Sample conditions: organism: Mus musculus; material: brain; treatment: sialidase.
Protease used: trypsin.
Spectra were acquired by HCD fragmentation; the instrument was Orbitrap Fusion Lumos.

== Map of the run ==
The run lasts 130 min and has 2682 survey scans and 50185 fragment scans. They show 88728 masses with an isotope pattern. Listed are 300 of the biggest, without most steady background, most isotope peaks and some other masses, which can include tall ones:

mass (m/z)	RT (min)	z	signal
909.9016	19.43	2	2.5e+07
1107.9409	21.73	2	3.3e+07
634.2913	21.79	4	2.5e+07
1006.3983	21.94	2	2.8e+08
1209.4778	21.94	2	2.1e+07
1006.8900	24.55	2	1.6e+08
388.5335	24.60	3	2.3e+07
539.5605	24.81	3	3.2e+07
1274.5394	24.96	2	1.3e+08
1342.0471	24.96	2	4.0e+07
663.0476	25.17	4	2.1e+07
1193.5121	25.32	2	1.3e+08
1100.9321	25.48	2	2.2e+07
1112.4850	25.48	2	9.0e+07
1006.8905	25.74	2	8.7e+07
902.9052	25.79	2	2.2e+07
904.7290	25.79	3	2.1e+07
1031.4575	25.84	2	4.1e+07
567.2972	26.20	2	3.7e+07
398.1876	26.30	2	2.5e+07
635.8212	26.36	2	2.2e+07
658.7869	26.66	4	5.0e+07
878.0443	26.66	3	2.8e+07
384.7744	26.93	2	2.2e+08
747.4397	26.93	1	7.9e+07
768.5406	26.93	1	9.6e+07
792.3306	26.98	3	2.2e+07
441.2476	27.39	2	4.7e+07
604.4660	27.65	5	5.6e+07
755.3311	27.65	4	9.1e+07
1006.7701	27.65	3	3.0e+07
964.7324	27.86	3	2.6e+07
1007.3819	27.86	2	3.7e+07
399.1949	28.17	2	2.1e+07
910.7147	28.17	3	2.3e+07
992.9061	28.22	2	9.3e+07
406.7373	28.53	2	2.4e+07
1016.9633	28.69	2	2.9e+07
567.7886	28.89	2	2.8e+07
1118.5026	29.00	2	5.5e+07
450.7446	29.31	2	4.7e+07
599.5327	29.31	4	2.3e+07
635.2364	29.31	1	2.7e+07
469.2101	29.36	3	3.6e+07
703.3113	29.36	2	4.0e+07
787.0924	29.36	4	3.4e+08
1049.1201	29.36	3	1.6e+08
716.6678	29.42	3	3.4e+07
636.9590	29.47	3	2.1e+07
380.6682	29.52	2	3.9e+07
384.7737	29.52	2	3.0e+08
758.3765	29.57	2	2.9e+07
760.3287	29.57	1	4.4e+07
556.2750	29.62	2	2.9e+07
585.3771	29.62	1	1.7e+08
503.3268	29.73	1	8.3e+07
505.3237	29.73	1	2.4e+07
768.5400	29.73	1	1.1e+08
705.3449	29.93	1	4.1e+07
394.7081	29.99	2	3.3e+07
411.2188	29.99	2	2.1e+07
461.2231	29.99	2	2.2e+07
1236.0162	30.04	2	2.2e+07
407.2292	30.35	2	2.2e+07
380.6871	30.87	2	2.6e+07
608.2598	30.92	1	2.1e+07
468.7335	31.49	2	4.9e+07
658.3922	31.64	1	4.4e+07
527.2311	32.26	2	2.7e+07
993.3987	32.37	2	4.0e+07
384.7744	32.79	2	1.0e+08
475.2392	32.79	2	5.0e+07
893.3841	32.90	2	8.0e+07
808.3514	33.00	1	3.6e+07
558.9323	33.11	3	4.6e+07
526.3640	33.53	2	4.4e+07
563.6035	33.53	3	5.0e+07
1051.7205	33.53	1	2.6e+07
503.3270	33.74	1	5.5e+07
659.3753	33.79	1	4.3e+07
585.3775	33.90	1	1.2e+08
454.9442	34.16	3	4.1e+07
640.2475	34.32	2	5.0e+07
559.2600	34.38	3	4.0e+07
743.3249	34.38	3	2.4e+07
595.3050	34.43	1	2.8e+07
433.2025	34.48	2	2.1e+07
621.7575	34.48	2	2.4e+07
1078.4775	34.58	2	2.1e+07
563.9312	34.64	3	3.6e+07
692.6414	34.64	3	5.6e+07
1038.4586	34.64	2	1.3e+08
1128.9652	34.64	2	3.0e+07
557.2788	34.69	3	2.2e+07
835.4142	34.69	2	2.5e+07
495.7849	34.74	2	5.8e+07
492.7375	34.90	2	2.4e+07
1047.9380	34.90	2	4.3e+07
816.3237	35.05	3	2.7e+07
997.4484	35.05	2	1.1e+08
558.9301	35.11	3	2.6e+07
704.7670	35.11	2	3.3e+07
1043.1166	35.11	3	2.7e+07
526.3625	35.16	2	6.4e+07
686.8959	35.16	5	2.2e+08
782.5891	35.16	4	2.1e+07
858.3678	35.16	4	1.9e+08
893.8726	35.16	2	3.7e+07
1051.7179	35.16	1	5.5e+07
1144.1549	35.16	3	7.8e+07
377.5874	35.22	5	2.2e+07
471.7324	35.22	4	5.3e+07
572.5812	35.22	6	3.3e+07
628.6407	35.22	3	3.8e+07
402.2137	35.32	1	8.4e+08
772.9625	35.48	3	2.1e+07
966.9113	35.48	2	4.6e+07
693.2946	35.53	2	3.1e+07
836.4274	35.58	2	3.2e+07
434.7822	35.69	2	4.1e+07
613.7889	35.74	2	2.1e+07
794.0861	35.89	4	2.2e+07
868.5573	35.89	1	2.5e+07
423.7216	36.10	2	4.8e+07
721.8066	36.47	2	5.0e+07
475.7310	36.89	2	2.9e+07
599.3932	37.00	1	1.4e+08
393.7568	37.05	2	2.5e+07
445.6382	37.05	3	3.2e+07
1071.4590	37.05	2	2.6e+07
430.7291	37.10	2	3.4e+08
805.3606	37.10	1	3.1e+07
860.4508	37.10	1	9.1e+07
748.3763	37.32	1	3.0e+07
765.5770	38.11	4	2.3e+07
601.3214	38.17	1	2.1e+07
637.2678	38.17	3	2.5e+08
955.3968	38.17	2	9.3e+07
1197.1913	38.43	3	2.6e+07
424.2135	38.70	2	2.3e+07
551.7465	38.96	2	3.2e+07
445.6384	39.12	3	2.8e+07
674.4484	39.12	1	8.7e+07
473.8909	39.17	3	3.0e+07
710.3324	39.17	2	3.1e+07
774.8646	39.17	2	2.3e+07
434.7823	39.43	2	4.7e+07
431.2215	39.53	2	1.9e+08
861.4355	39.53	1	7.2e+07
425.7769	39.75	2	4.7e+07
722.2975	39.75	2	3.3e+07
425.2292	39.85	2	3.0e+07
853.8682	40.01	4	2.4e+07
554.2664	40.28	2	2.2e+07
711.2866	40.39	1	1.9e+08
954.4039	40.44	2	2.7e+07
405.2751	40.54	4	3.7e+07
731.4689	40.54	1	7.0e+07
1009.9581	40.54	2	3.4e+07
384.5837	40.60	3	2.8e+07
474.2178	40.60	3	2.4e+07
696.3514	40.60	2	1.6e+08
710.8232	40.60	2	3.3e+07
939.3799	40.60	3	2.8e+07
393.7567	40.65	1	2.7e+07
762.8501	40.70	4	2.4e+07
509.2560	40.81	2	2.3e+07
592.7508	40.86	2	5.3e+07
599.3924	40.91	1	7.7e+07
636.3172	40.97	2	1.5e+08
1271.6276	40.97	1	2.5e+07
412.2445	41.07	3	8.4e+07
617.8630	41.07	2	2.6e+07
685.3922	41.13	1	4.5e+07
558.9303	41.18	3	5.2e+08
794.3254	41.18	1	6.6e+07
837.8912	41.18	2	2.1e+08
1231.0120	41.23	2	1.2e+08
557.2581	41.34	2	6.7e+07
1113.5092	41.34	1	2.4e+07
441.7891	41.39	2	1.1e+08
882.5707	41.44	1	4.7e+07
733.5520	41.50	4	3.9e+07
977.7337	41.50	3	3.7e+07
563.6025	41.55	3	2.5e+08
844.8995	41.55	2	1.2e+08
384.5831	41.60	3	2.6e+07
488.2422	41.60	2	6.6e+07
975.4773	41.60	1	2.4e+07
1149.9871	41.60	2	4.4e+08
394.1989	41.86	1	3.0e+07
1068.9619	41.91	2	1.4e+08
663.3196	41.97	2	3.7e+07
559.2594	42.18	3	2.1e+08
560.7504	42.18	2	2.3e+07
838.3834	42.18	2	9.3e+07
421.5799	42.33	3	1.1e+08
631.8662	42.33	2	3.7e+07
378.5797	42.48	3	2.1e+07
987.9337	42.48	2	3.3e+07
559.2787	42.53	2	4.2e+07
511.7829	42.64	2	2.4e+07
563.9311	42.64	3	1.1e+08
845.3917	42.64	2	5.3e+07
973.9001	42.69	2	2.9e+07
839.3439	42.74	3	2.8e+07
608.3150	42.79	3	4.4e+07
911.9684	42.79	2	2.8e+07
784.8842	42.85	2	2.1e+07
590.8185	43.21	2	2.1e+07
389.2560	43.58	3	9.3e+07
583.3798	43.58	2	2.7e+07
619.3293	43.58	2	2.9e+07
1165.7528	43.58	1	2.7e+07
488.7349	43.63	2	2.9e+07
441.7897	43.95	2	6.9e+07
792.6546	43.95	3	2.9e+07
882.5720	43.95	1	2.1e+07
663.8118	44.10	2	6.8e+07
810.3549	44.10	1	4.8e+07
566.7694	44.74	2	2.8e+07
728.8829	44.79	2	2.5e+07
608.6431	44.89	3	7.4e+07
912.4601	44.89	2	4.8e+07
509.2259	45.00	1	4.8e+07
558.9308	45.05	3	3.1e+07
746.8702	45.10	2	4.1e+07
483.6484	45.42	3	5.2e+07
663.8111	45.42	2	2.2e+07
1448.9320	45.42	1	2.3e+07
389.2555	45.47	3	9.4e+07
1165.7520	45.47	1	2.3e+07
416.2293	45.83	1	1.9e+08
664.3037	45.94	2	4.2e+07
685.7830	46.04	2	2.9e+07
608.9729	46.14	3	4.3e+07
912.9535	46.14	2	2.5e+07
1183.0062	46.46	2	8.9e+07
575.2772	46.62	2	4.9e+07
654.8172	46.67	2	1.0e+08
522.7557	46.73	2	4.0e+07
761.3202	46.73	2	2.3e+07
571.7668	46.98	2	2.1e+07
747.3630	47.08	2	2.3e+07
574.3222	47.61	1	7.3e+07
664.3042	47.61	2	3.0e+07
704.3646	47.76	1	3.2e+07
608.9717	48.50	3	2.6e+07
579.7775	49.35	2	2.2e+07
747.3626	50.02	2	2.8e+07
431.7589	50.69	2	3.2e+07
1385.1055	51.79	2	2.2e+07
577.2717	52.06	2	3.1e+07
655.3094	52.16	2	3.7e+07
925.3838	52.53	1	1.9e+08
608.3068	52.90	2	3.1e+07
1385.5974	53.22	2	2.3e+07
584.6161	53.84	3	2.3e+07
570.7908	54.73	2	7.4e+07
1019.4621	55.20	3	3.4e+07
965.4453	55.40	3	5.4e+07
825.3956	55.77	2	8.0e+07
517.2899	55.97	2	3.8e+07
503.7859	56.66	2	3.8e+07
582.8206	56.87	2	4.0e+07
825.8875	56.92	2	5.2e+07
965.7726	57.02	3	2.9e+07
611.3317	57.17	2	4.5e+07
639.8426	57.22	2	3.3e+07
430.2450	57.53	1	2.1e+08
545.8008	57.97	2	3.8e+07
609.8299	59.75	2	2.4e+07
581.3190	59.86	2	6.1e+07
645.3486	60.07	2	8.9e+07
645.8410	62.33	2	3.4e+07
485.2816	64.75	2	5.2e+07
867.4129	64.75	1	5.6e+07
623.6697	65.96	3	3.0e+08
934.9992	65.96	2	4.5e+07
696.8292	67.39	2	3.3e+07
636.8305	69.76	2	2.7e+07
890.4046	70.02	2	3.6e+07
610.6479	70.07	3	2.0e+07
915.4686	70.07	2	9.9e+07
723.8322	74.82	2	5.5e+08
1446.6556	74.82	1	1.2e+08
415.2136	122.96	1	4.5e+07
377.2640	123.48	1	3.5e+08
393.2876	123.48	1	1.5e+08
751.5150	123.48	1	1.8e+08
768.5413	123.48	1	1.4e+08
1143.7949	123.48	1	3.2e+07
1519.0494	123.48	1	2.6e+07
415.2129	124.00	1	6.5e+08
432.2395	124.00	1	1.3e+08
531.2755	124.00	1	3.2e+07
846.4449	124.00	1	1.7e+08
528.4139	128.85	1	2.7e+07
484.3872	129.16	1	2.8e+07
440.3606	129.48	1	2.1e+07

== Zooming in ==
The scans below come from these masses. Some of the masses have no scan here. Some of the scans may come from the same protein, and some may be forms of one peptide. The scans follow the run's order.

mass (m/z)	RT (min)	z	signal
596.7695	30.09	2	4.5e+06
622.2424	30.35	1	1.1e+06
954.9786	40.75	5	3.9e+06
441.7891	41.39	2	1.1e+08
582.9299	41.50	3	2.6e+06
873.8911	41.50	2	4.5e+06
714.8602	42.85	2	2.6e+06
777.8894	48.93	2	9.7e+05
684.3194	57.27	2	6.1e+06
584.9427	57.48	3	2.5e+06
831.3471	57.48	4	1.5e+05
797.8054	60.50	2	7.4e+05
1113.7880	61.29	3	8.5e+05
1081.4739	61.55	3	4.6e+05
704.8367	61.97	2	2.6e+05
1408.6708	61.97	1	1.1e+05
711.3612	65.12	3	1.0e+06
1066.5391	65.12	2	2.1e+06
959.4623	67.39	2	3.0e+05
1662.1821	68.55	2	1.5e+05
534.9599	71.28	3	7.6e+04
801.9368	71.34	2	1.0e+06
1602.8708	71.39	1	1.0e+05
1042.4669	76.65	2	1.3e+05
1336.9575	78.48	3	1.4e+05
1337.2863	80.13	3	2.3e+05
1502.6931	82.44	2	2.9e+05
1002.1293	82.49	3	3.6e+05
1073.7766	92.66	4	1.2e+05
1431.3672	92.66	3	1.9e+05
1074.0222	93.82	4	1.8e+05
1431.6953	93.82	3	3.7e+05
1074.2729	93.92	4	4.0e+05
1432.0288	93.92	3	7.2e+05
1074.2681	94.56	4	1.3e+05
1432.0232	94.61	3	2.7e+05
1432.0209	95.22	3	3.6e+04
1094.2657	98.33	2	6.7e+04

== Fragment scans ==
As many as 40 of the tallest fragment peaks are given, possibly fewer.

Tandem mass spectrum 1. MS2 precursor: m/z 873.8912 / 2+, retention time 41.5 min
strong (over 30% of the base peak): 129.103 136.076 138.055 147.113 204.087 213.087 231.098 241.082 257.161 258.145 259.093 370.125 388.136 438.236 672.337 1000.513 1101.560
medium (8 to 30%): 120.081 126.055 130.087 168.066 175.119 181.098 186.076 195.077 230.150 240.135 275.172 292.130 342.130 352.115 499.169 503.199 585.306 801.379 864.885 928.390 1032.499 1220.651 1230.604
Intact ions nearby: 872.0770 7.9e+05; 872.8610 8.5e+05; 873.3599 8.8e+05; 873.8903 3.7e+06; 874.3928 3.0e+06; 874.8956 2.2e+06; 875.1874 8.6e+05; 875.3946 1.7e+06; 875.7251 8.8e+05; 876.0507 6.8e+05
Top candidate: EEEEETKAESFYQK (0.99)
Peak labels: y1 = 147.113 | y2 = 275.172 | y3 = 438.236 | y4 = 585.306 | y5 = 672.337 | y6 = 801.379 | y8 = 1000.513 | y9 = 1101.560 | y10 = 1230.604 | b2 = 259.093 | b3 = 388.136 | y1-18 = 129.103 | y1-17 = 130.087 | y2-18 = 257.161 | y2-17 = 258.145 | b2-18 = 241.082 | b3-18 = 370.125 | b4-18 = 499.169 | b8-18 = 928.390 | a2 = 231.098 | p-18(2+) = 864.885 | TK internal = 230.150 | YQ internal = 292.130 | F immonium = 120.081 | Y immonium = 136.076

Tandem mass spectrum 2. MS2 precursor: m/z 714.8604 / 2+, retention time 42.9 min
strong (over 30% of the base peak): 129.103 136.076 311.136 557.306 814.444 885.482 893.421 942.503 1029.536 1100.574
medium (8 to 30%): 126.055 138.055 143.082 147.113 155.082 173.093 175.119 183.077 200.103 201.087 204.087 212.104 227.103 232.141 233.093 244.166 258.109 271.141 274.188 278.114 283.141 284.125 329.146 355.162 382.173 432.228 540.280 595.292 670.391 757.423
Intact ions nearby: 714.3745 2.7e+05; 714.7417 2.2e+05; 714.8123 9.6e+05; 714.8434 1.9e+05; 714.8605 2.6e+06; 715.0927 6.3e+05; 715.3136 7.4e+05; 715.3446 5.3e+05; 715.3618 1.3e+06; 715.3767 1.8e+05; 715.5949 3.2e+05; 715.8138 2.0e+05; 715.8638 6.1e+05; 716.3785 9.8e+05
Top candidate: EAGAASGAGSLPGEVR (0.99)
Peak labels: y1 = 175.119 | y2 = 274.188 | y5 = 557.306 | y6 = 670.391 | y7 = 757.423 | y8 = 814.444 | y9 = 885.482 | y10 = 942.503 | y11 = 1029.536 | y12 = 1100.574 | b2 = 201.087 | b3 = 258.109 | b4 = 329.146 | y5-17 = 540.280 | b2-18 = 183.077 | b4-18 = 311.136 | b5-18 = 382.173 | a2 = 173.093 | AA internal = 143.082 | PG internal = 155.082 | AGA internal = 200.103 | AGAA internal = 271.141 | PGE internal = 284.125

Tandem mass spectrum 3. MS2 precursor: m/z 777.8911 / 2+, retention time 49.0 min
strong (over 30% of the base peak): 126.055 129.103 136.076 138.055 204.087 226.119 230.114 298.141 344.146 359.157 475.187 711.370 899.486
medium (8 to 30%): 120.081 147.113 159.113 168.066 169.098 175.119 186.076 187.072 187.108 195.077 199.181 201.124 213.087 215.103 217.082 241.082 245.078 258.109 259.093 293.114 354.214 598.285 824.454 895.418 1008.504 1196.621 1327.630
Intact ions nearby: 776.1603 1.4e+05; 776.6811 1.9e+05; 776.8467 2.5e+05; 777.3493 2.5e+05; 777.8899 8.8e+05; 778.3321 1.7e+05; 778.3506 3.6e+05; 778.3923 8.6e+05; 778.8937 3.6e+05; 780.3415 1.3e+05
Top candidate: TQEPAEPQKDELLG (0.55)
Peak labels: y8 = 899.486 | y11 = 1196.621 | b2 = 230.114 | b3 = 359.157 | b2-17 = 213.087

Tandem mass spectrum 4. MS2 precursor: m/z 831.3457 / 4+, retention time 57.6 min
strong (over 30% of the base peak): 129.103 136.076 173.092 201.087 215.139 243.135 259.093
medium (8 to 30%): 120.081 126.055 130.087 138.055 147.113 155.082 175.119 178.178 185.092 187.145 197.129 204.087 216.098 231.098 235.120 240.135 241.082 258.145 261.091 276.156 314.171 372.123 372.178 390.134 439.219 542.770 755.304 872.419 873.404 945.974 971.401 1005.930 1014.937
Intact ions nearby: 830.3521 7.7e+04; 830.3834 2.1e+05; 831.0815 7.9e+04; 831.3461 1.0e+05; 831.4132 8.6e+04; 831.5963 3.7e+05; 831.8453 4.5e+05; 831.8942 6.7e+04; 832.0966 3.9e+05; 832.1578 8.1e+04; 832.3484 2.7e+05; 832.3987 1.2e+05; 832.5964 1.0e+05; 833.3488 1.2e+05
Top candidate: AELEEMEEVHPS[Phospho]DEEEEETKAESFYQK (0.30) or AELEEMEEVHPSDEEEEET[Phospho]KAESFYQK (0.20)
Peak labels (top candidate): y1 = 147.113 | y7 = 872.419 | b2 = 201.087 | b3 = 314.171 | y1-18 = 129.103 | y1-17 = 130.087 | y2-17 = 258.145 | y9-17(2+) = 542.770 | a2 = 173.092 | EEM-18 internal = 372.123 | ELE internal = 372.178 | EEM internal = 390.134 | F immonium = 120.081 | Y immonium = 136.076

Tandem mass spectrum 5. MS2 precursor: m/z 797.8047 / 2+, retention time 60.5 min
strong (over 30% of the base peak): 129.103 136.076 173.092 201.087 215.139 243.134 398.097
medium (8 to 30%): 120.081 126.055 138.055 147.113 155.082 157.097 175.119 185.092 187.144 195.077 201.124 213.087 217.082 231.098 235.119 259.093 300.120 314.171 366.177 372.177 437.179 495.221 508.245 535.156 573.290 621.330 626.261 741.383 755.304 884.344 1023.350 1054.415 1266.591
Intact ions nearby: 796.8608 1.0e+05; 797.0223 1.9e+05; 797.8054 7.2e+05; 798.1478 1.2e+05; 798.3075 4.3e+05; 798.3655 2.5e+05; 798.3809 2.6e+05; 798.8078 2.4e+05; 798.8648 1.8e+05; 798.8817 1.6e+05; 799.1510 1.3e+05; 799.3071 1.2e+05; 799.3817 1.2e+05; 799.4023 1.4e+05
Top candidate: AELEEMEEVHPS[Phospho]D (0.98)
Peak labels: y3 = 398.097 | y4 = 535.156 | y8 = 1023.350 | b2 = 201.087 | b3 = 314.171 | y3-98 = 300.120 | y4-98 = 437.179 | y9-98 = 1054.415 | a2 = 173.092 | EVH internal = 366.177 | ELE internal = 372.177 | EEVH internal = 495.221

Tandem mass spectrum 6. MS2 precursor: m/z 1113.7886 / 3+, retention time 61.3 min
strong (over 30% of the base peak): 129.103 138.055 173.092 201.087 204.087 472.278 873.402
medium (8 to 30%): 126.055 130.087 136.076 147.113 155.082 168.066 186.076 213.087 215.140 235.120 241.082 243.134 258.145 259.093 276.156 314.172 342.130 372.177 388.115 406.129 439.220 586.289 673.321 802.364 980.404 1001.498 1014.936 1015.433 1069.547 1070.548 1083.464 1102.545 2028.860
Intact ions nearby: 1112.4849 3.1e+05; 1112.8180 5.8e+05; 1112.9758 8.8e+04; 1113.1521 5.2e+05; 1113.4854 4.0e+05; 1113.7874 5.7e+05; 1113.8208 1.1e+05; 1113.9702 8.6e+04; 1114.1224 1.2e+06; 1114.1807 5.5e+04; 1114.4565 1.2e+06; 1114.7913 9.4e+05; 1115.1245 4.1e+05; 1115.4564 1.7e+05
Top candidate: AELEEM[Oxidation]EEVHPSDEEEEET[Phospho]KAESFYQ[Deamidated]K (0.75)
Peak labels: y1 = 147.113 | y2 = 276.156 | y3 = 439.220 | y4 = 586.289 | y5 = 673.321 | y6 = 802.364 | y7 = 873.402 | y8 = 1001.498 | b2 = 201.087 | b3 = 314.172 | y1-18 = 129.103 | y1-17 = 130.087 | y2-18 = 258.145 | y17-98 = 2028.860 | y17-98(2+) = 1014.936 | y18-98(2+) = 1083.464 | a2 = 173.092 | EL-28 internal = 215.140 | HP internal = 235.120 | EE-18 internal = 241.082 | EL internal = 243.134 | EE internal = 259.093 | ELE internal = 372.177 | EEM[Oxidation]-18 internal = 388.115 | EEM[Oxidation] internal = 406.129 | Y immonium = 136.076 | y17-98(2+) 13C = 1015.433

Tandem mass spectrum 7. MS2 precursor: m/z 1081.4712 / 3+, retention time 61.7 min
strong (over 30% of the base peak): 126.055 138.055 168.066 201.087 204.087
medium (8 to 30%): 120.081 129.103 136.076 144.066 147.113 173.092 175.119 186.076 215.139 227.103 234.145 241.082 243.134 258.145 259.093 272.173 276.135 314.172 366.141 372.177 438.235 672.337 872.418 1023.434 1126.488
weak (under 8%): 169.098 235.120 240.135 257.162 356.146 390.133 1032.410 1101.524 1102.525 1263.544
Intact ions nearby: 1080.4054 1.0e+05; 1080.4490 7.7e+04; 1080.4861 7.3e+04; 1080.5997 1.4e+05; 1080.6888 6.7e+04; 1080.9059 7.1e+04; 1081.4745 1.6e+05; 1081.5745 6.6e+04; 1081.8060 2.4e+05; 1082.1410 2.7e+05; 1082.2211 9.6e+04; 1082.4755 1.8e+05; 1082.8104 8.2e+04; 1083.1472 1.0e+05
Against scan 1, the neutral mass is about 1495.62 Da heavier. The peaks in common include scan 1's y1, y3 and y5.
Top candidate: AELEEMEEVHPSDEEEEETKAESFYQK (0.90)
Peak labels: y1 = 147.113 | y3 = 438.235 | y5 = 672.337 | y7 = 872.418 | b2 = 201.087 | b3 = 314.172 | y1-18 = 129.103 | y2-18 = 257.162 | y2-17 = 258.145 | a2 = 173.092 | ELE internal = 372.177 | EEM internal = 390.133 | F immonium = 120.081 | Y immonium = 136.076

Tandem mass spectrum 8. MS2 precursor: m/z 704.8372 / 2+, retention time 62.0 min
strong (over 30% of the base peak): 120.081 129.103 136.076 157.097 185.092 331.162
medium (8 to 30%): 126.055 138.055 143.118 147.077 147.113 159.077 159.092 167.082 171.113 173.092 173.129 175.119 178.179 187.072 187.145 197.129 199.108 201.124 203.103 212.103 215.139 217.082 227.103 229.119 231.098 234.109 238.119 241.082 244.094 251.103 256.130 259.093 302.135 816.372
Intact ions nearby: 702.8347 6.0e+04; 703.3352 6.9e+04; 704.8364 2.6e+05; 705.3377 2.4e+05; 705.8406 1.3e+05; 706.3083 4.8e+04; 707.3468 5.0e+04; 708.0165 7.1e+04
Top candidate: TEATQGLDYVPSAG (0.85)
Peak labels: y2 = 147.077 | y3 = 234.109 | y4 = 331.162 | b2 = 231.098 | b3 = 302.135 | b8 = 816.372 | a2 = 203.103 | PSA-18 internal = 238.119 | PSA internal = 256.130 | Y immonium = 136.076

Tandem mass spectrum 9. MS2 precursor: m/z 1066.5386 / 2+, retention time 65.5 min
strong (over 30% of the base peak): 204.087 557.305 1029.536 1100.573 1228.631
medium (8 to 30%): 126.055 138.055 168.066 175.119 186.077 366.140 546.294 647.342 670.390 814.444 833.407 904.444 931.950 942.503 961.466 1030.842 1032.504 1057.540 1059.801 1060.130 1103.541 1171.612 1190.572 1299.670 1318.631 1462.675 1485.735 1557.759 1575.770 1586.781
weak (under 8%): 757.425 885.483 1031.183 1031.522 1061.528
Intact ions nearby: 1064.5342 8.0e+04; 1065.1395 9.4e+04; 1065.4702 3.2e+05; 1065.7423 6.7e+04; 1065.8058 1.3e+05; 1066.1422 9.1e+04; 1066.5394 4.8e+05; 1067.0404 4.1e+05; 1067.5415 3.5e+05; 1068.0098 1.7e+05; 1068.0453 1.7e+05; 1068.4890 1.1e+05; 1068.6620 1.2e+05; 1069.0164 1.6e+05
Against scan 2, this peptide measures about 703.36 Da heavier. Recurring here: scan 2's y5, y6, y7, y8, y9, y10, y11 and y12. Moved by the same mass: that scan's b2 to 904.444 (b9 here), b3 to 961.466 (b10 here), b4 to 1032.504 (b11 here).
Top candidate: AVVFETGEAGAASGAGSLPGEVR (0.99)
Peak labels: y1 = 175.119 | y5 = 557.305 | y6 = 670.390 | y7 = 757.425 | y8 = 814.444 | y9 = 885.483 | y10 = 942.503 | y11 = 1029.536 | y12 = 1100.573 | y13 = 1171.612 | y14 = 1228.631 | y15 = 1299.670 | y17 = 1485.735 | y18 = 1586.781 | y20(2+) = 931.950 | b5 = 546.294 | b6 = 647.342 | b8 = 833.407 | b9 = 904.444 | b10 = 961.466 | b11 = 1032.504 | b12 = 1103.541 | b13 = 1190.572 | b15 = 1318.631 | b17 = 1462.675 | b18 = 1575.770 | b18-18 = 1557.759 | p-18(2+) = 1057.540

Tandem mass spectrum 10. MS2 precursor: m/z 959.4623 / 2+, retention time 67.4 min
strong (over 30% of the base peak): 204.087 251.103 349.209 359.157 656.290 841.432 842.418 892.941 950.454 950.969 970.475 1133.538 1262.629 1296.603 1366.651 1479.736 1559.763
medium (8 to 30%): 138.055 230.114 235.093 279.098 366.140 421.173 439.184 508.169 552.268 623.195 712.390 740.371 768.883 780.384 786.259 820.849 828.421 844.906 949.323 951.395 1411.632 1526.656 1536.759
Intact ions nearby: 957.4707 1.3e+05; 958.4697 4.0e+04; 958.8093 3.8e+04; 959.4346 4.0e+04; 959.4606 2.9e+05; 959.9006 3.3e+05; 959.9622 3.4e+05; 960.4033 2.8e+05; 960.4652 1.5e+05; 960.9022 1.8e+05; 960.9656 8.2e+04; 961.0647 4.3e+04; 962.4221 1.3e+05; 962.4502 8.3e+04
Top candidate: TQEPAEPQKDELLGFTD (0.99)
Peak labels: y2 = 235.093 | y4 = 439.184 | y5 = 552.268 | y11 = 1262.629 | y14 = 1559.763 | y14(2+) = 780.384 | y15(2+) = 844.906 | b2 = 230.114 | b3 = 359.157 | b6 = 656.290 | b12 = 1366.651 | b13 = 1479.736 | b13(2+) = 740.371 | b14 = 1536.759 | b14(2+) = 768.883 | b15(2+) = 842.418 | b16(2+) = 892.941 | y4-18 = 421.173 | p-18(2+) = 950.454

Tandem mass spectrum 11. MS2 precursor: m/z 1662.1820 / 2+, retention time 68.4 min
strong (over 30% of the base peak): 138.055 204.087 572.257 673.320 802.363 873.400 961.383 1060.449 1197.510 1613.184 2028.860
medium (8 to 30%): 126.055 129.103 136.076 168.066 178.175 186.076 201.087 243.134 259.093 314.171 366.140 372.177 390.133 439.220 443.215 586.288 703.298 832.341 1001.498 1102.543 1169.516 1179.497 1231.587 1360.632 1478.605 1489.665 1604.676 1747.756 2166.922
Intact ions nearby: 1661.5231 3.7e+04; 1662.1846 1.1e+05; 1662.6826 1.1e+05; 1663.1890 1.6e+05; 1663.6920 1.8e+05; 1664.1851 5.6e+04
Top candidate: AELEEMEEVHPSDEEEEET[Phospho]KAESFYQ[Deamidated]K (0.90)
Peak labels: y3 = 439.220 | y4 = 586.288 | y5 = 673.320 | y6 = 802.363 | y7 = 873.400 | y8 = 1001.498 | b2 = 201.087 | b3 = 314.171 | b4 = 443.215 | b5 = 572.257 | b6 = 703.298 | b7 = 832.341 | b8 = 961.383 | b9 = 1060.449 | b10 = 1197.510 | y1-18 = 129.103 | y17-98 = 2028.860 | b10-18 = 1179.497 | b13-18 = 1478.605 | a10 = 1169.516 | p-98(2+) = 1613.184 | EL internal = 243.134 | EE internal = 259.093 | ELE internal = 372.177 | EEM internal = 390.133 | Y immonium = 136.076

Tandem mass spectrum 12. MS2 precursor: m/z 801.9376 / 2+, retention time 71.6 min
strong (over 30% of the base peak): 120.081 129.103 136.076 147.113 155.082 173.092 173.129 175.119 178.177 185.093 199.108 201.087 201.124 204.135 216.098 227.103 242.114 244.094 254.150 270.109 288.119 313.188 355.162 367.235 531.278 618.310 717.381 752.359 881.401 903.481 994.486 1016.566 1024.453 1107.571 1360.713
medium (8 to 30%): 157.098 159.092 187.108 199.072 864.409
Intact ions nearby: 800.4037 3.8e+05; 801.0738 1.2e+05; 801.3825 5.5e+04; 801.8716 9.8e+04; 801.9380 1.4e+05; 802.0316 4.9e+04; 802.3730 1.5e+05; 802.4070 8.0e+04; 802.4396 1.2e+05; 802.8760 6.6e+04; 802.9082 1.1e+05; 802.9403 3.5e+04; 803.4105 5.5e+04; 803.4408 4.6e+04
Top candidate: AESLSVLSVVSPDTAK (0.99)
Peak labels: y1 = 147.113 | y5 = 531.278 | y6 = 618.310 | y7 = 717.381 | y9 = 903.481 | y10 = 1016.566 | b2 = 201.087 | b3 = 288.119 | y1-18 = 129.103 | y2-17 = 201.124 | b3-18 = 270.109 | a2 = 173.092

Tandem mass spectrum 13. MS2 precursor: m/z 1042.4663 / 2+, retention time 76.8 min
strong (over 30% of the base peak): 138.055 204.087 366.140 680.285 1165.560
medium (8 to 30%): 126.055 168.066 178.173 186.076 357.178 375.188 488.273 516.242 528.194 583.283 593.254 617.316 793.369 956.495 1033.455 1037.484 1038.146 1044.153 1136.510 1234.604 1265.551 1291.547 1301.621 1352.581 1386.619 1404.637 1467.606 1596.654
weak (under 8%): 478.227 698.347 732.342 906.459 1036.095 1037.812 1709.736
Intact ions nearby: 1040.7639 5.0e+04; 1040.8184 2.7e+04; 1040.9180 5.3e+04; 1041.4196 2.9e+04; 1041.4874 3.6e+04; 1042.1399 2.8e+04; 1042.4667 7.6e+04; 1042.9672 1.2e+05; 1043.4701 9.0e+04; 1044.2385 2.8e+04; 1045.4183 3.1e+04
Top candidate: SSSLLEDSEDDLLSDSESR (0.99)
Peak labels: y4 = 478.227 | y5 = 593.254 | y6 = 680.285 | y7 = 793.369 | y8 = 906.459 | y10 = 1136.510 | y11 = 1265.551 | y12 = 1352.581 | y13 = 1467.606 | y14 = 1596.654 | y15 = 1709.736 | b4 = 375.188 | b5 = 488.273 | b6 = 617.316 | b7 = 732.342 | b12 = 1291.547 | b13 = 1404.637 | b4-18 = 357.178 | b13-18 = 1386.619 | p-18(2+) = 1033.455

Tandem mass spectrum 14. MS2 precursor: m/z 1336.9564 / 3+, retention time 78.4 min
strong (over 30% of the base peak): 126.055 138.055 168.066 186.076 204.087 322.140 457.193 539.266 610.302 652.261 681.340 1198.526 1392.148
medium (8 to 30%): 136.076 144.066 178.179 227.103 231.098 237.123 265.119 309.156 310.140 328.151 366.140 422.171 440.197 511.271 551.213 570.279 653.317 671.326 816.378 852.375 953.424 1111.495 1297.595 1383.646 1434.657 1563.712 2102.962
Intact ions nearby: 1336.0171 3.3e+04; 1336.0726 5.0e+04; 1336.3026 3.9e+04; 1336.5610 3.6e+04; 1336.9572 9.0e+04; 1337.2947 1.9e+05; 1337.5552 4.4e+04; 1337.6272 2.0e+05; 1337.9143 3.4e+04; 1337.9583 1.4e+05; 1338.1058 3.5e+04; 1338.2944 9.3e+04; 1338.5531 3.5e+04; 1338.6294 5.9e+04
Top candidate: TYGAPETELTYPPNMVAAPLAEEEHVSSATSITEC[Carbamidomethyl]DK (0.90)
Peak labels: y3 = 422.171 | y4 = 551.213 | y5 = 652.261 | y7 = 852.375 | y8 = 953.424 | y10 = 1111.495 | y11 = 1198.526 | y12 = 1297.595 | y13 = 1434.657 | y19 = 2102.962 | y26(2+) = 1392.148 | b2 = 265.119 | b3 = 322.140 | y26-17(2+) = 1383.646 | a2 = 237.123 | PPN internal = 309.156 | PET-18 internal = 310.140 | PET internal = 328.151 | PPNM internal = 440.197 | PETE internal = 457.193 | PPNMV internal = 539.266 | PETEL internal = 570.279 | PPNMVA internal = 610.302 | PETELT internal = 671.326 | Y immonium = 136.076

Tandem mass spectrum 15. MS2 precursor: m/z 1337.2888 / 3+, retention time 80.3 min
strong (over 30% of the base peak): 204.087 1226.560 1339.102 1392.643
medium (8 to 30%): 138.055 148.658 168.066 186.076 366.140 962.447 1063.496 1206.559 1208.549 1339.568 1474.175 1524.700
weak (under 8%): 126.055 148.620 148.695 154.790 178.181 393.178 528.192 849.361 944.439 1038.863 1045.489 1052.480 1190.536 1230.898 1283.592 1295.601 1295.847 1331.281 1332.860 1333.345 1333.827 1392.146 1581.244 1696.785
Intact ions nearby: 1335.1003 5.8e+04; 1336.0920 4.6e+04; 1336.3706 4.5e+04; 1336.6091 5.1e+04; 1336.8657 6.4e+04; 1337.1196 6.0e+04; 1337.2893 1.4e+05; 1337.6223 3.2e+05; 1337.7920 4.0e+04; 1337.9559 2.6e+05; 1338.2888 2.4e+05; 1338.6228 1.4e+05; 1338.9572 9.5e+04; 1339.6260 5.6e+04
Top candidate: no reliable match

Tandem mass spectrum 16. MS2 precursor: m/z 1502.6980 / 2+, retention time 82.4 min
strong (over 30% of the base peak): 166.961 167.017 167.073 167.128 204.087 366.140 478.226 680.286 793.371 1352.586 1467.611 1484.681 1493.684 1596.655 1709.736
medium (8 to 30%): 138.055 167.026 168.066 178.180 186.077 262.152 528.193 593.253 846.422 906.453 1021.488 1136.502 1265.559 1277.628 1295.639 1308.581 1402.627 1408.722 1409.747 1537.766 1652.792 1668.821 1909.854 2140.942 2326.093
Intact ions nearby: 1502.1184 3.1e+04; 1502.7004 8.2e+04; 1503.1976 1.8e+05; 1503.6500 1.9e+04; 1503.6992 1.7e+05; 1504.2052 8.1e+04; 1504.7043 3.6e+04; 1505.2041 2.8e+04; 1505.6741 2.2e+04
Compared with scan 13, the neutral mass is about 920.46 Da heavier. Recurring here: that scan's y7, y8, y10, y11, y12, y13, y14 and y15. Moved by the same mass: that scan's b4 to 1295.639 (b14 here), b5 to 1408.722 (b15 here), b6 to 1537.766 (b16 here), b7 to 1652.792 (b17 here).
Top candidate: LSTSSLSSTGSSSLLEDSEDDLLSDSESR (0.99)
Peak labels: y2 = 262.152 | y4 = 478.226 | y5 = 593.253 | y6 = 680.286 | y7 = 793.371 | y8 = 906.453 | y9 = 1021.488 | y10 = 1136.502 | y11 = 1265.559 | y12 = 1352.586 | y13 = 1467.611 | y14 = 1596.655 | y15 = 1709.736 | y17 = 1909.854 | y20 = 2140.942 | y25(2+) = 1308.581 | y27(2+) = 1402.627 | b14 = 1295.639 | b15 = 1408.722 | b16 = 1537.766 | b17 = 1652.792 | b9-18 = 846.422 | b14-18 = 1277.628 | p-18(2+) = 1493.684

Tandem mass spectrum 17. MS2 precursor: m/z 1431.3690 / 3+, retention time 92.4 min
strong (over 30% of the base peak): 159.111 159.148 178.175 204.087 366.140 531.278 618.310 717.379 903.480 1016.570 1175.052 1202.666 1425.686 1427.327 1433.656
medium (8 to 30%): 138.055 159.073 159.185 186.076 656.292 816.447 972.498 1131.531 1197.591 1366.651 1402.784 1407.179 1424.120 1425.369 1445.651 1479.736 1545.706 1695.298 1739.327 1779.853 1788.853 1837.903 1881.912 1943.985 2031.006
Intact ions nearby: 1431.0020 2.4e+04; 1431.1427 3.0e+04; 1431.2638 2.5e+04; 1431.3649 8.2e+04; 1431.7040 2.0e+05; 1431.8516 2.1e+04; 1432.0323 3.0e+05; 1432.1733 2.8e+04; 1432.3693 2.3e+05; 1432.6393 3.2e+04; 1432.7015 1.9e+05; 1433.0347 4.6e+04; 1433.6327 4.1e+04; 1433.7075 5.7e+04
Against scan 10, the neutral mass is about 2374.18 Da heavier. Recurring here: scan 10's b6, b12 and b13.
Top candidate: TQEPAEPQKDELLGFTDQSFSPEDAESLSVLSVVSPDTAK (0.90)
Peak labels: y5 = 531.278 | y6 = 618.310 | y7 = 717.379 | y8 = 816.447 | y9 = 903.480 | y10 = 1016.570 | y12 = 1202.666 | y14 = 1402.784 | y19 = 1943.985 | y19(2+) = 972.498 | y20 = 2031.006 | y27(2+) = 1407.179 | b6 = 656.292 | b12 = 1366.651 | b13 = 1479.736 | b20(2+) = 1131.531 | b21(2+) = 1175.052 | b26(2+) = 1445.651 | b28(2+) = 1545.706 | b31(2+) = 1695.298 | b34(2+) = 1837.903 | b33-17(2+) = 1779.853 | p-18(3+) = 1425.369 | p-17(3+) = 1425.686

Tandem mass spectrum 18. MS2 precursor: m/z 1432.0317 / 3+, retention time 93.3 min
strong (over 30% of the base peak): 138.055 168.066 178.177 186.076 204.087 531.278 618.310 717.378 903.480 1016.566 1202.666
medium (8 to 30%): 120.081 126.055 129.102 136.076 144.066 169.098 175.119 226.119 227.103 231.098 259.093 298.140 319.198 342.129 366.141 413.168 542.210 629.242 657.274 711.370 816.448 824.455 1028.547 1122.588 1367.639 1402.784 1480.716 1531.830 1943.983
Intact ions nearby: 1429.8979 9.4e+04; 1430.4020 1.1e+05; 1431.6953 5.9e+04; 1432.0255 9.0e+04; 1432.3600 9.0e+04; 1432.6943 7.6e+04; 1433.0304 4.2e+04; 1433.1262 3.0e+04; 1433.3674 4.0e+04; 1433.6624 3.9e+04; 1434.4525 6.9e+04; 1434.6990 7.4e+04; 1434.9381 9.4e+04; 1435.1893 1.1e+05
Top candidate: TQ[Deamidated]EPAEPQKDELLGFTDQSFSPEDAESLSVLSVVSPDTAK at M+1 (0.90)
Peak labels: y3 = 319.198 | y5 = 531.278 | y6 = 618.310 | y7 = 717.378 | y8 = 816.448 | y9 = 903.480 | y10 = 1016.566 | y12 = 1202.666 | y14 = 1402.784 | y15 = 1531.830 | y19 = 1943.983 | b2 = 231.098 | b6 = 657.274 | b12 = 1367.639 | b13 = 1480.716 | y1-18 = 129.102 | b3-18 = 342.129 | PA internal = 169.098 | PQ internal = 226.119 | EP internal = 227.103 | Q[Deamidated]E internal = 259.093 | EPA internal = 298.140 | PEDA internal = 413.168 | PEDAE internal = 542.210 | PEDAES internal = 629.242 | PQKDEL internal = 711.370 | F immonium = 120.081

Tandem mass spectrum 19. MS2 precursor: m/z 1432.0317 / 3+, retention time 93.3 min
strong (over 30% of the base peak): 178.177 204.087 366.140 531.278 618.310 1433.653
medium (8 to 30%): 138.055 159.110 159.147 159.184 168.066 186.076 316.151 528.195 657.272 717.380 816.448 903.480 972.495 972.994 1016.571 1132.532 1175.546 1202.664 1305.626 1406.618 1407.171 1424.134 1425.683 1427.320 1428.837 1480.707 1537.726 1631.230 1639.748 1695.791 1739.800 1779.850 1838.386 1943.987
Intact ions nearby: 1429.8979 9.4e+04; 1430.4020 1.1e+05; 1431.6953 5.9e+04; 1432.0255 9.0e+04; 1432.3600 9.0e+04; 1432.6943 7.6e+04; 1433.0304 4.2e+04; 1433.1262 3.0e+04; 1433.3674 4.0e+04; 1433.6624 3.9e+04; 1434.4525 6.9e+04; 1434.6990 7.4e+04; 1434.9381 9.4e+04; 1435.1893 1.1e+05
Top candidate: TQ[Deamidated]EPAEPQKDELLGFTDQSFSPEDAESLSVLSVVSPDTAK at M+1 (0.90)
Peak labels: y5 = 531.278 | y6 = 618.310 | y7 = 717.380 | y8 = 816.448 | y9 = 903.480 | y10 = 1016.571 | y12 = 1202.664 | y19 = 1943.987 | y19(2+) = 972.495 | y27(2+) = 1407.171 | b6 = 657.272 | b13 = 1480.707 | b14 = 1537.726 | b21(2+) = 1175.546 | b31(2+) = 1695.791 | b34(2+) = 1838.386 | b33-18(2+) = 1779.850 | p-18(3+) = 1425.683 | y19(2+) 13C = 972.994

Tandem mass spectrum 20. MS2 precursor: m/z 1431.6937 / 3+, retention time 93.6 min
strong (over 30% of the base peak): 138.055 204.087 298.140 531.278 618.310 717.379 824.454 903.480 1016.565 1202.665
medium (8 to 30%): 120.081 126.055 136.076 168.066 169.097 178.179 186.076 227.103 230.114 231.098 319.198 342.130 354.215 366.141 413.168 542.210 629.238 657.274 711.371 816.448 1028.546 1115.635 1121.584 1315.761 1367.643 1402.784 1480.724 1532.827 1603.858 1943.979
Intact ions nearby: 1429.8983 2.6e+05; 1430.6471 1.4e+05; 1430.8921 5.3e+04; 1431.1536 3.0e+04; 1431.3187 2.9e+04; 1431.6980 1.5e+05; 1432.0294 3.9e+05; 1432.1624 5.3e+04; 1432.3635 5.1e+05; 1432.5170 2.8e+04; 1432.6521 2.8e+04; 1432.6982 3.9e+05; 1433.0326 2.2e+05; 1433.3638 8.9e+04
Relative to scan 17, the neutral mass is about 0.97 Da heavier. Recurring here: that scan's y6, y7, y8, y9, y10, y12, y14 and y19. Moved by the same mass: scan 17's b6 to 657.274, b12 to 1367.643, b13 to 1480.724.
Top candidate: TQ[Deamidated]EPAEPQKDELLGFTDQSFSPEDAESLSVLSVVSPDTAK (0.85)
Peak labels: y3 = 319.198 | y5 = 531.278 | y6 = 618.310 | y7 = 717.379 | y8 = 816.448 | y9 = 903.480 | y10 = 1016.565 | y11 = 1115.635 | y12 = 1202.665 | y13 = 1315.761 | y14 = 1402.784 | y19 = 1943.979 | b2 = 231.098 | b6 = 657.274 | b12 = 1367.643 | b13 = 1480.724 | b3-18 = 342.130 | PA internal = 169.097 | EP internal = 227.103 | EPA internal = 298.140 | PQK internal = 354.215 | PEDA internal = 413.168 | PEDAE internal = 542.210 | PQKDEL internal = 711.371 | F immonium = 120.081

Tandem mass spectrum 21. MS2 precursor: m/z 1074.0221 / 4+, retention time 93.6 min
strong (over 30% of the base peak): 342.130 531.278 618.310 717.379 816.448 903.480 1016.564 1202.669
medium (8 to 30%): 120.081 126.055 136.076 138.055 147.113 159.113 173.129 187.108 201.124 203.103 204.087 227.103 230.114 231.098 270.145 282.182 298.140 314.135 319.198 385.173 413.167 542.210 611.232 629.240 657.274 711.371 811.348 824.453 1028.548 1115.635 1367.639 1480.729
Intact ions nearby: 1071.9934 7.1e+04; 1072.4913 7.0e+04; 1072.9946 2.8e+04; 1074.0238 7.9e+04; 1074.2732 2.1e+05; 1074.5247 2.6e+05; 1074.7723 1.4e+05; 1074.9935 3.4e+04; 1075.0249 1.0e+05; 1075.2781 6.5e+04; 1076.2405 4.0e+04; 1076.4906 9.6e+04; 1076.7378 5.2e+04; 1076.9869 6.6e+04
The same neutral mass as scan 20, in a different charge state and at about the same time. Shared peaks include that scan's y5, y6, y7, y8, y9, y10, y11 and y12.
Top candidate: TQ[Deamidated]EPAEPQKDELLGFTDQSFSPEDAESLSVLSVVSPDTAK (0.85)
Peak labels: y1 = 147.113 | y3 = 319.198 | y5 = 531.278 | y6 = 618.310 | y7 = 717.379 | y8 = 816.448 | y9 = 903.480 | y10 = 1016.564 | y11 = 1115.635 | y12 = 1202.669 | b2 = 231.098 | b6 = 657.274 | b12 = 1367.639 | b13 = 1480.729 | y2-17 = 201.124 | b3-18 = 342.130 | a2 = 203.103 | SV-28 internal = 159.113 | SV internal = 187.108 | EP internal = 227.103 | EPA internal = 298.140 | SPE internal = 314.135 | PDTA internal = 385.173 | PEDA internal = 413.167 | PEDAE internal = 542.210 | PEDAES internal = 629.240 | PQKDEL internal = 711.371 | F immonium = 120.081

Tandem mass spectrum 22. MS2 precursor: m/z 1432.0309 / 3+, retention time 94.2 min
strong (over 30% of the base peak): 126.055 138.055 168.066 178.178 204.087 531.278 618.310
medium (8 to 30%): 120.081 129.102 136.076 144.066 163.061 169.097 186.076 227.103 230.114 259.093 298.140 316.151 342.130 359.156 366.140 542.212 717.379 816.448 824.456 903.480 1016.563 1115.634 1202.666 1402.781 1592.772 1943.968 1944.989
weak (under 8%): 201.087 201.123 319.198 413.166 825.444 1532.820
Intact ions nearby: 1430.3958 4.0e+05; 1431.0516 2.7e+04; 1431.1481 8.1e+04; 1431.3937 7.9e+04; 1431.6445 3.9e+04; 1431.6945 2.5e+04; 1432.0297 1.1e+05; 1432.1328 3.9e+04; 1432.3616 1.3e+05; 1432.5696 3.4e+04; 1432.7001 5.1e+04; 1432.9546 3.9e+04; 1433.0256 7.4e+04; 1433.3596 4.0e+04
Top candidate: TQEPAEPQKDELLGFTDQ[Deamidated]SFSPEDAESLSVLSVVSPDTAK at M+1 (0.45) or TQEPAEPQ[Deamidated]KDELLGFTDQSFSPEDAESLSVLSVVSPDTAK at M+1 (0.45)
Peak labels (top candidate): y3 = 319.198 | y5 = 531.278 | y6 = 618.310 | y7 = 717.379 | y8 = 816.448 | y9 = 903.480 | y10 = 1016.563 | y11 = 1115.634 | y12 = 1202.666 | y14 = 1402.781 | y19 = 1943.968 | b2 = 230.114 | b3 = 359.156 | y1-18 = 129.102 | y2-17 = 201.123 | b3-17 = 342.130 | EPA internal = 298.140 | PEDA internal = 413.166 | PEDAE internal = 542.212 | F immonium = 120.081

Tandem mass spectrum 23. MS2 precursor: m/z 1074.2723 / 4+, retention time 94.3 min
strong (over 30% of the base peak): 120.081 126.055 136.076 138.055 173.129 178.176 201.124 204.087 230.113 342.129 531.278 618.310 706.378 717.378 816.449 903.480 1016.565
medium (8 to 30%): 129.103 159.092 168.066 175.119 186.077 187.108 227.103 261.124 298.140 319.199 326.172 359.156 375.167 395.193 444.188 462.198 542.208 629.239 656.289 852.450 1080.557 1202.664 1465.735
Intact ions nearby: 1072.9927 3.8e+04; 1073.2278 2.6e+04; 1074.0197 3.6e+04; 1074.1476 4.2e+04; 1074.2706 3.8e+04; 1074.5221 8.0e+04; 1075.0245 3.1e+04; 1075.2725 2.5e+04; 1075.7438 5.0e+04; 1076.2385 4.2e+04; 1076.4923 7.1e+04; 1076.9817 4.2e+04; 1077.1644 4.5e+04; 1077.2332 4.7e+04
Top candidate: TQEPAEPQ[Deamidated]KDELLGFTDQSFSPEDAESLSVLSVVSPDTAK at M+1 (0.45) or TQEPAEPQKDELLGFTDQ[Deamidated]SFSPEDAESLSVLSVVSPDTAK at M+1 (0.45)
Peak labels (top candidate): y3 = 319.199 | y5 = 531.278 | y6 = 618.310 | y7 = 717.378 | y8 = 816.449 | y9 = 903.480 | y10 = 1016.565 | y12 = 1202.664 | b2 = 230.113 | b3 = 359.156 | b6 = 656.289 | y1-18 = 129.103 | y2-17 = 201.124 | b3-17 = 342.129 | SV internal = 187.108 | EP internal = 227.103 | EPA internal = 298.140 | PAEP internal = 395.193 | PEDAE internal = 542.208 | PEDAES internal = 629.239 | F immonium = 120.081

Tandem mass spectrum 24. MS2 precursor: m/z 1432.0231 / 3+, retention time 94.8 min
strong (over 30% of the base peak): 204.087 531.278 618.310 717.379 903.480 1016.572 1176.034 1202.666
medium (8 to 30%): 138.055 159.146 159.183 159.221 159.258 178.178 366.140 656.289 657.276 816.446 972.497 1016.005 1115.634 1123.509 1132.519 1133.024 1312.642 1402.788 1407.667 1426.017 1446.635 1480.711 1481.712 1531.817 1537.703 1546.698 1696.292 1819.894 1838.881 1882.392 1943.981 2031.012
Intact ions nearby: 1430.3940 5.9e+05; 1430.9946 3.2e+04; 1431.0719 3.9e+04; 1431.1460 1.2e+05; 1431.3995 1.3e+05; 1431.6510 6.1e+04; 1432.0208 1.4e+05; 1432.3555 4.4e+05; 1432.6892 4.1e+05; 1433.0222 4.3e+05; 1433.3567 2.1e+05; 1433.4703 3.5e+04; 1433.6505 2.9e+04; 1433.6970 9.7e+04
Relative to scan 21, the neutral mass is about 0.99 Da heavier. The peaks in common include scan 21's y5, y6, y7, y8, y9, y10, y11 and y12.
Top candidate: TQEPAEPQ[Deamidated]KDELLGFTDQ[Deamidated]SFSPEDAESLSVLSVVSPDTAK (0.60) or TQ[Deamidated]EPAEPQKDELLGFTDQ[Deamidated]SFSPEDAESLSVLSVVSPDTAK (0.15)
Peak labels (top candidate): y5 = 531.278 | y6 = 618.310 | y7 = 717.379 | y8 = 816.446 | y9 = 903.480 | y10 = 1016.572 | y11 = 1115.634 | y12 = 1202.666 | y14 = 1402.788 | y15 = 1531.817 | y19 = 1943.981 | y19(2+) = 972.497 | y20 = 2031.012 | y20(2+) = 1016.005 | y27(2+) = 1407.667 | y34(2+) = 1819.894 | y37(3+) = 1312.642 | b6 = 656.289 | b13 = 1480.711 | b20(2+) = 1132.519 | b21(2+) = 1176.034 | b26(2+) = 1446.635 | b28(2+) = 1546.698 | b31(2+) = 1696.292 | b34(2+) = 1838.881 | b35(2+) = 1882.392 | b20-18(2+) = 1123.509 | b28-18(2+) = 1537.703 | p-18(3+) = 1426.017 | b20(2+) 13C = 1133.024 | b13 13C = 1481.712

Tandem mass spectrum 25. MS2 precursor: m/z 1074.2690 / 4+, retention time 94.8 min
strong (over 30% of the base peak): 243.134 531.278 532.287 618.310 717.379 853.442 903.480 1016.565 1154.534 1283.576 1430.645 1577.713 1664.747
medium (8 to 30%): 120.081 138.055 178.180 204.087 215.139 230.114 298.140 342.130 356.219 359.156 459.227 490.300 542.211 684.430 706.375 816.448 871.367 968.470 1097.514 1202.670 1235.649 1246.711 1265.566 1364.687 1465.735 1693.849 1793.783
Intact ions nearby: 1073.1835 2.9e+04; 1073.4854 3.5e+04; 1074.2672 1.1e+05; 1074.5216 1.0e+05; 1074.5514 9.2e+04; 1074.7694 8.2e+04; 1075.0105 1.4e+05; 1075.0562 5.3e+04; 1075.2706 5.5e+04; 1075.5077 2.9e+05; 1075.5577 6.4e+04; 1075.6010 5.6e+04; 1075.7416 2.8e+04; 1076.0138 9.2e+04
Top candidate: TQEPAEPQ[Deamidated]KDELLGFTDQSFSPEDAESLSVLSVVSPDTAK at M+1 (0.25) or TQEPAEPQKDELLGFTDQ[Deamidated]SFSPEDAESLSVLSVVSPDTAK at M+1 (0.20) or TQEPAEPQ[Deamidated]KDELLGFTDQ[Deamidated]SFSPEDAESLSVLSVVSPDTAK (0.10)
Peak labels (top candidate): y5 = 531.278 | y6 = 618.310 | y7 = 717.379 | y8 = 816.448 | y9 = 903.480 | y10 = 1016.565 | y12 = 1202.670 | b2 = 230.114 | b3 = 359.156 | b3-17 = 342.130 | EPA internal = 298.140 | ELL internal = 356.219 | PEDAE internal = 542.211 | F immonium = 120.081

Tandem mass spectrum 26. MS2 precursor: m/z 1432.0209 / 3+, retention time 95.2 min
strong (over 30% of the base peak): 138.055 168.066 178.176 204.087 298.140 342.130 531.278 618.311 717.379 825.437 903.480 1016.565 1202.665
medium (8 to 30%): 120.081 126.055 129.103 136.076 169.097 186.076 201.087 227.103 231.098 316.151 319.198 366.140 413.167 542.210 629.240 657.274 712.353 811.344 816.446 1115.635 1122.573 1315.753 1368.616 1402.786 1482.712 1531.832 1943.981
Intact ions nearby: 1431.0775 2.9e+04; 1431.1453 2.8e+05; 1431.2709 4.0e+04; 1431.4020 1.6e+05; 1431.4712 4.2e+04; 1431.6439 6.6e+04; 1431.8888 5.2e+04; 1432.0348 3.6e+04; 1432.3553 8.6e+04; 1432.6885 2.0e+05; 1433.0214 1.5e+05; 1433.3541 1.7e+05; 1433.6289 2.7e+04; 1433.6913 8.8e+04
Relative to scan 21, the neutral mass is about 0.98 Da heavier. Shared peaks include that scan's y5, y6, y7, y8, y9, y10, y11 and y12. Moved by the same mass: scan 21's b12 to 1368.616.
Top candidate: TQ[Deamidated]EPAEPQ[Deamidated]KDELLGFTDQSFSPEDAESLSVLSVVSPDTAK (0.85)
Peak labels: y3 = 319.198 | y5 = 531.278 | y6 = 618.311 | y7 = 717.379 | y8 = 816.446 | y9 = 903.480 | y10 = 1016.565 | y11 = 1115.635 | y12 = 1202.665 | y13 = 1315.753 | y14 = 1402.786 | y15 = 1531.832 | y19 = 1943.981 | b2 = 231.098 | b6 = 657.274 | b12 = 1368.616 | y1-18 = 129.103 | b3-18 = 342.130 | PA internal = 169.097 | AE internal = 201.087 | EP internal = 227.103 | EPA internal = 298.140 | PEDA internal = 413.167 | PEDAE internal = 542.210 | PEDAES internal = 629.240 | PQ[Deamidated]KDEL internal = 712.353 | F immonium = 120.081

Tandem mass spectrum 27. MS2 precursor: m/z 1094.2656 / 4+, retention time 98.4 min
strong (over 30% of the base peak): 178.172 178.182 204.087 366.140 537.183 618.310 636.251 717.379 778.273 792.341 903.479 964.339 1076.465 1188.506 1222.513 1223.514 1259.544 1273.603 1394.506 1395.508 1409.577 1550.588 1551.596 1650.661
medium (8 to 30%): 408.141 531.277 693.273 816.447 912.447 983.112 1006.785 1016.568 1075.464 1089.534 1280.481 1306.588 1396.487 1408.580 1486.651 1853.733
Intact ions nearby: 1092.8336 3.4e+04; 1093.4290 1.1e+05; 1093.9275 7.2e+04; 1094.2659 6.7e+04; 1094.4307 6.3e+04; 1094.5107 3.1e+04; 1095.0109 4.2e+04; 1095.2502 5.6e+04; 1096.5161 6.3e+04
Top candidate: T[Phospho]QEPAEPQKDELLGFTDQSFSPEDAESLSVLSVVSPDTAK at M+2 (0.20) or T[Phospho]Q[Deamidated]EPAEPQKDELLGFTDQSFSPEDAESLSVLSVVSPDTAK at M+1 (0.10) or T[Phospho]QEPAEPQ[Deamidated]KDELLGFTDQSFSPEDAESLSVLSVVSPDTAK at M+1 (0.10) or T[Phospho]QEPAEPQKDELLGFTDQ[Deamidated]SFSPEDAESLSVLSVVSPDTAK at M+1 (0.10)
Peak labels (top candidate): y5 = 531.277 | y6 = 618.310 | y7 = 717.379 | y8 = 816.447 | y9 = 903.479 | y10 = 1016.568

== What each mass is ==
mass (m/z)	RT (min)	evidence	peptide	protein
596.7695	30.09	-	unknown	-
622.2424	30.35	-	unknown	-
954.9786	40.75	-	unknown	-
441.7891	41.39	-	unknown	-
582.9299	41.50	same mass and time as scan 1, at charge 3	EEEEETKAESFYQK	Map1a
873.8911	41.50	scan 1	EEEEETKAESFYQK	Map1a
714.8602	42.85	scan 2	EAGAASGAGSLPGEVR	Map1a
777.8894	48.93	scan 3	TQEPAEPQKDELLG (uncertain)	Map1a, if the peptide is right
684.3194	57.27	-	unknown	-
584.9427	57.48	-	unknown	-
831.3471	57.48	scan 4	AELEEMEEVHPS[Phospho]DEEEEETKAESFYQK (only a guess)	Map1a, if the peptide is right
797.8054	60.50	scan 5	AELEEMEEVHPS[Phospho]D	Map1a
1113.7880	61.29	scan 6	AELEEM[Oxidation]EEVHPSDEEEEET[Phospho]KAESFYQ[Deamidated]K (uncertain)	Map1a, if the peptide is right
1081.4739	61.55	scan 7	AELEEMEEVHPSDEEEEETKAESFYQK	Map1a
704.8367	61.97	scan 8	TEATQGLDYVPSAG	Map1a
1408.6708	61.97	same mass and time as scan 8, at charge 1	TEATQGLDYVPSAG	Map1a
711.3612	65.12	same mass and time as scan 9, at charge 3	AVVFETGEAGAASGAGSLPGEVR	Map1a
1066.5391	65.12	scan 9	AVVFETGEAGAASGAGSLPGEVR	Map1a
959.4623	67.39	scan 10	TQEPAEPQKDELLGFTD	Map1a
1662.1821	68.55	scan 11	AELEEMEEVHPSDEEEEET[Phospho]KAESFYQ[Deamidated]K	Map1a
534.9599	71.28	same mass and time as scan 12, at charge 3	AESLSVLSVVSPDTAK	Map1a
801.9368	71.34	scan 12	AESLSVLSVVSPDTAK	Map1a
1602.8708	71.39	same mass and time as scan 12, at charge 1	AESLSVLSVVSPDTAK	Map1a
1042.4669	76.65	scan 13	SSSLLEDSEDDLLSDSESR	Itpka
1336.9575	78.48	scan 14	TYGAPETELTYPPNMVAAPLAEEEHVSSATSITEC[Carbamidomethyl]DK	Map1a
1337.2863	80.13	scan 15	unknown	-
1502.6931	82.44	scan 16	LSTSSLSSTGSSSLLEDSEDDLLSDSESR	Itpka
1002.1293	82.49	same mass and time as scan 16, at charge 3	LSTSSLSSTGSSSLLEDSEDDLLSDSESR	Itpka
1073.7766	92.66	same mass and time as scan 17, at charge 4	TQEPAEPQKDELLGFTDQSFSPEDAESLSVLSVVSPDTAK	Map1a
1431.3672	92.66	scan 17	TQEPAEPQKDELLGFTDQSFSPEDAESLSVLSVVSPDTAK	Map1a
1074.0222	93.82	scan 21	TQ[Deamidated]EPAEPQKDELLGFTDQSFSPEDAESLSVLSVVSPDTAK	Map1a
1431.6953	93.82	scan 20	TQ[Deamidated]EPAEPQKDELLGFTDQSFSPEDAESLSVLSVVSPDTAK	Map1a
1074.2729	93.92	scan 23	TQEPAEPQ[Deamidated]KDELLGFTDQSFSPEDAESLSVLSVVSPDTAK at M+1 (uncertain)	Map1a
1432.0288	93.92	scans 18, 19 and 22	TQ[Deamidated]EPAEPQKDELLGFTDQSFSPEDAESLSVLSVVSPDTAK at M+1	Map1a
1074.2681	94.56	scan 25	TQEPAEPQ[Deamidated]KDELLGFTDQSFSPEDAESLSVLSVVSPDTAK at M+1 (only a guess)	Map1a, if the peptide is right
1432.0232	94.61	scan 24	TQEPAEPQ[Deamidated]KDELLGFTDQ[Deamidated]SFSPEDAESLSVLSVVSPDTAK (uncertain)	Map1a, if the peptide is right
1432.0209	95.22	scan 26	TQ[Deamidated]EPAEPQ[Deamidated]KDELLGFTDQSFSPEDAESLSVLSVVSPDTAK	Map1a
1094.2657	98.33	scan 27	T[Phospho]QEPAEPQKDELLGFTDQSFSPEDAESLSVLSVVSPDTAK at M+2 (only a guess)	Map1a, if the peptide is right

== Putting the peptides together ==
- Scans 1, 2, 5, 7, 8, 9, 10, 11, 12, 14, 17, 18, 19, 20, 21, 22, 23 and 26: 10 peptides of Microtubule-associated protein 1A (Map1a, Q9QYR6). These scans cover residues 656-682, 800-836, 879-892 and 1090-1152 of its 2776 residues. Scans 3, 4, 6, 24, 25 and 27 may belong here too.
- Scans 13 and 16: 2 peptides of Inositol-trisphosphate 3-kinase A (Itpka, Q8R071). These scans cover residues 118-146 of its 459 residues.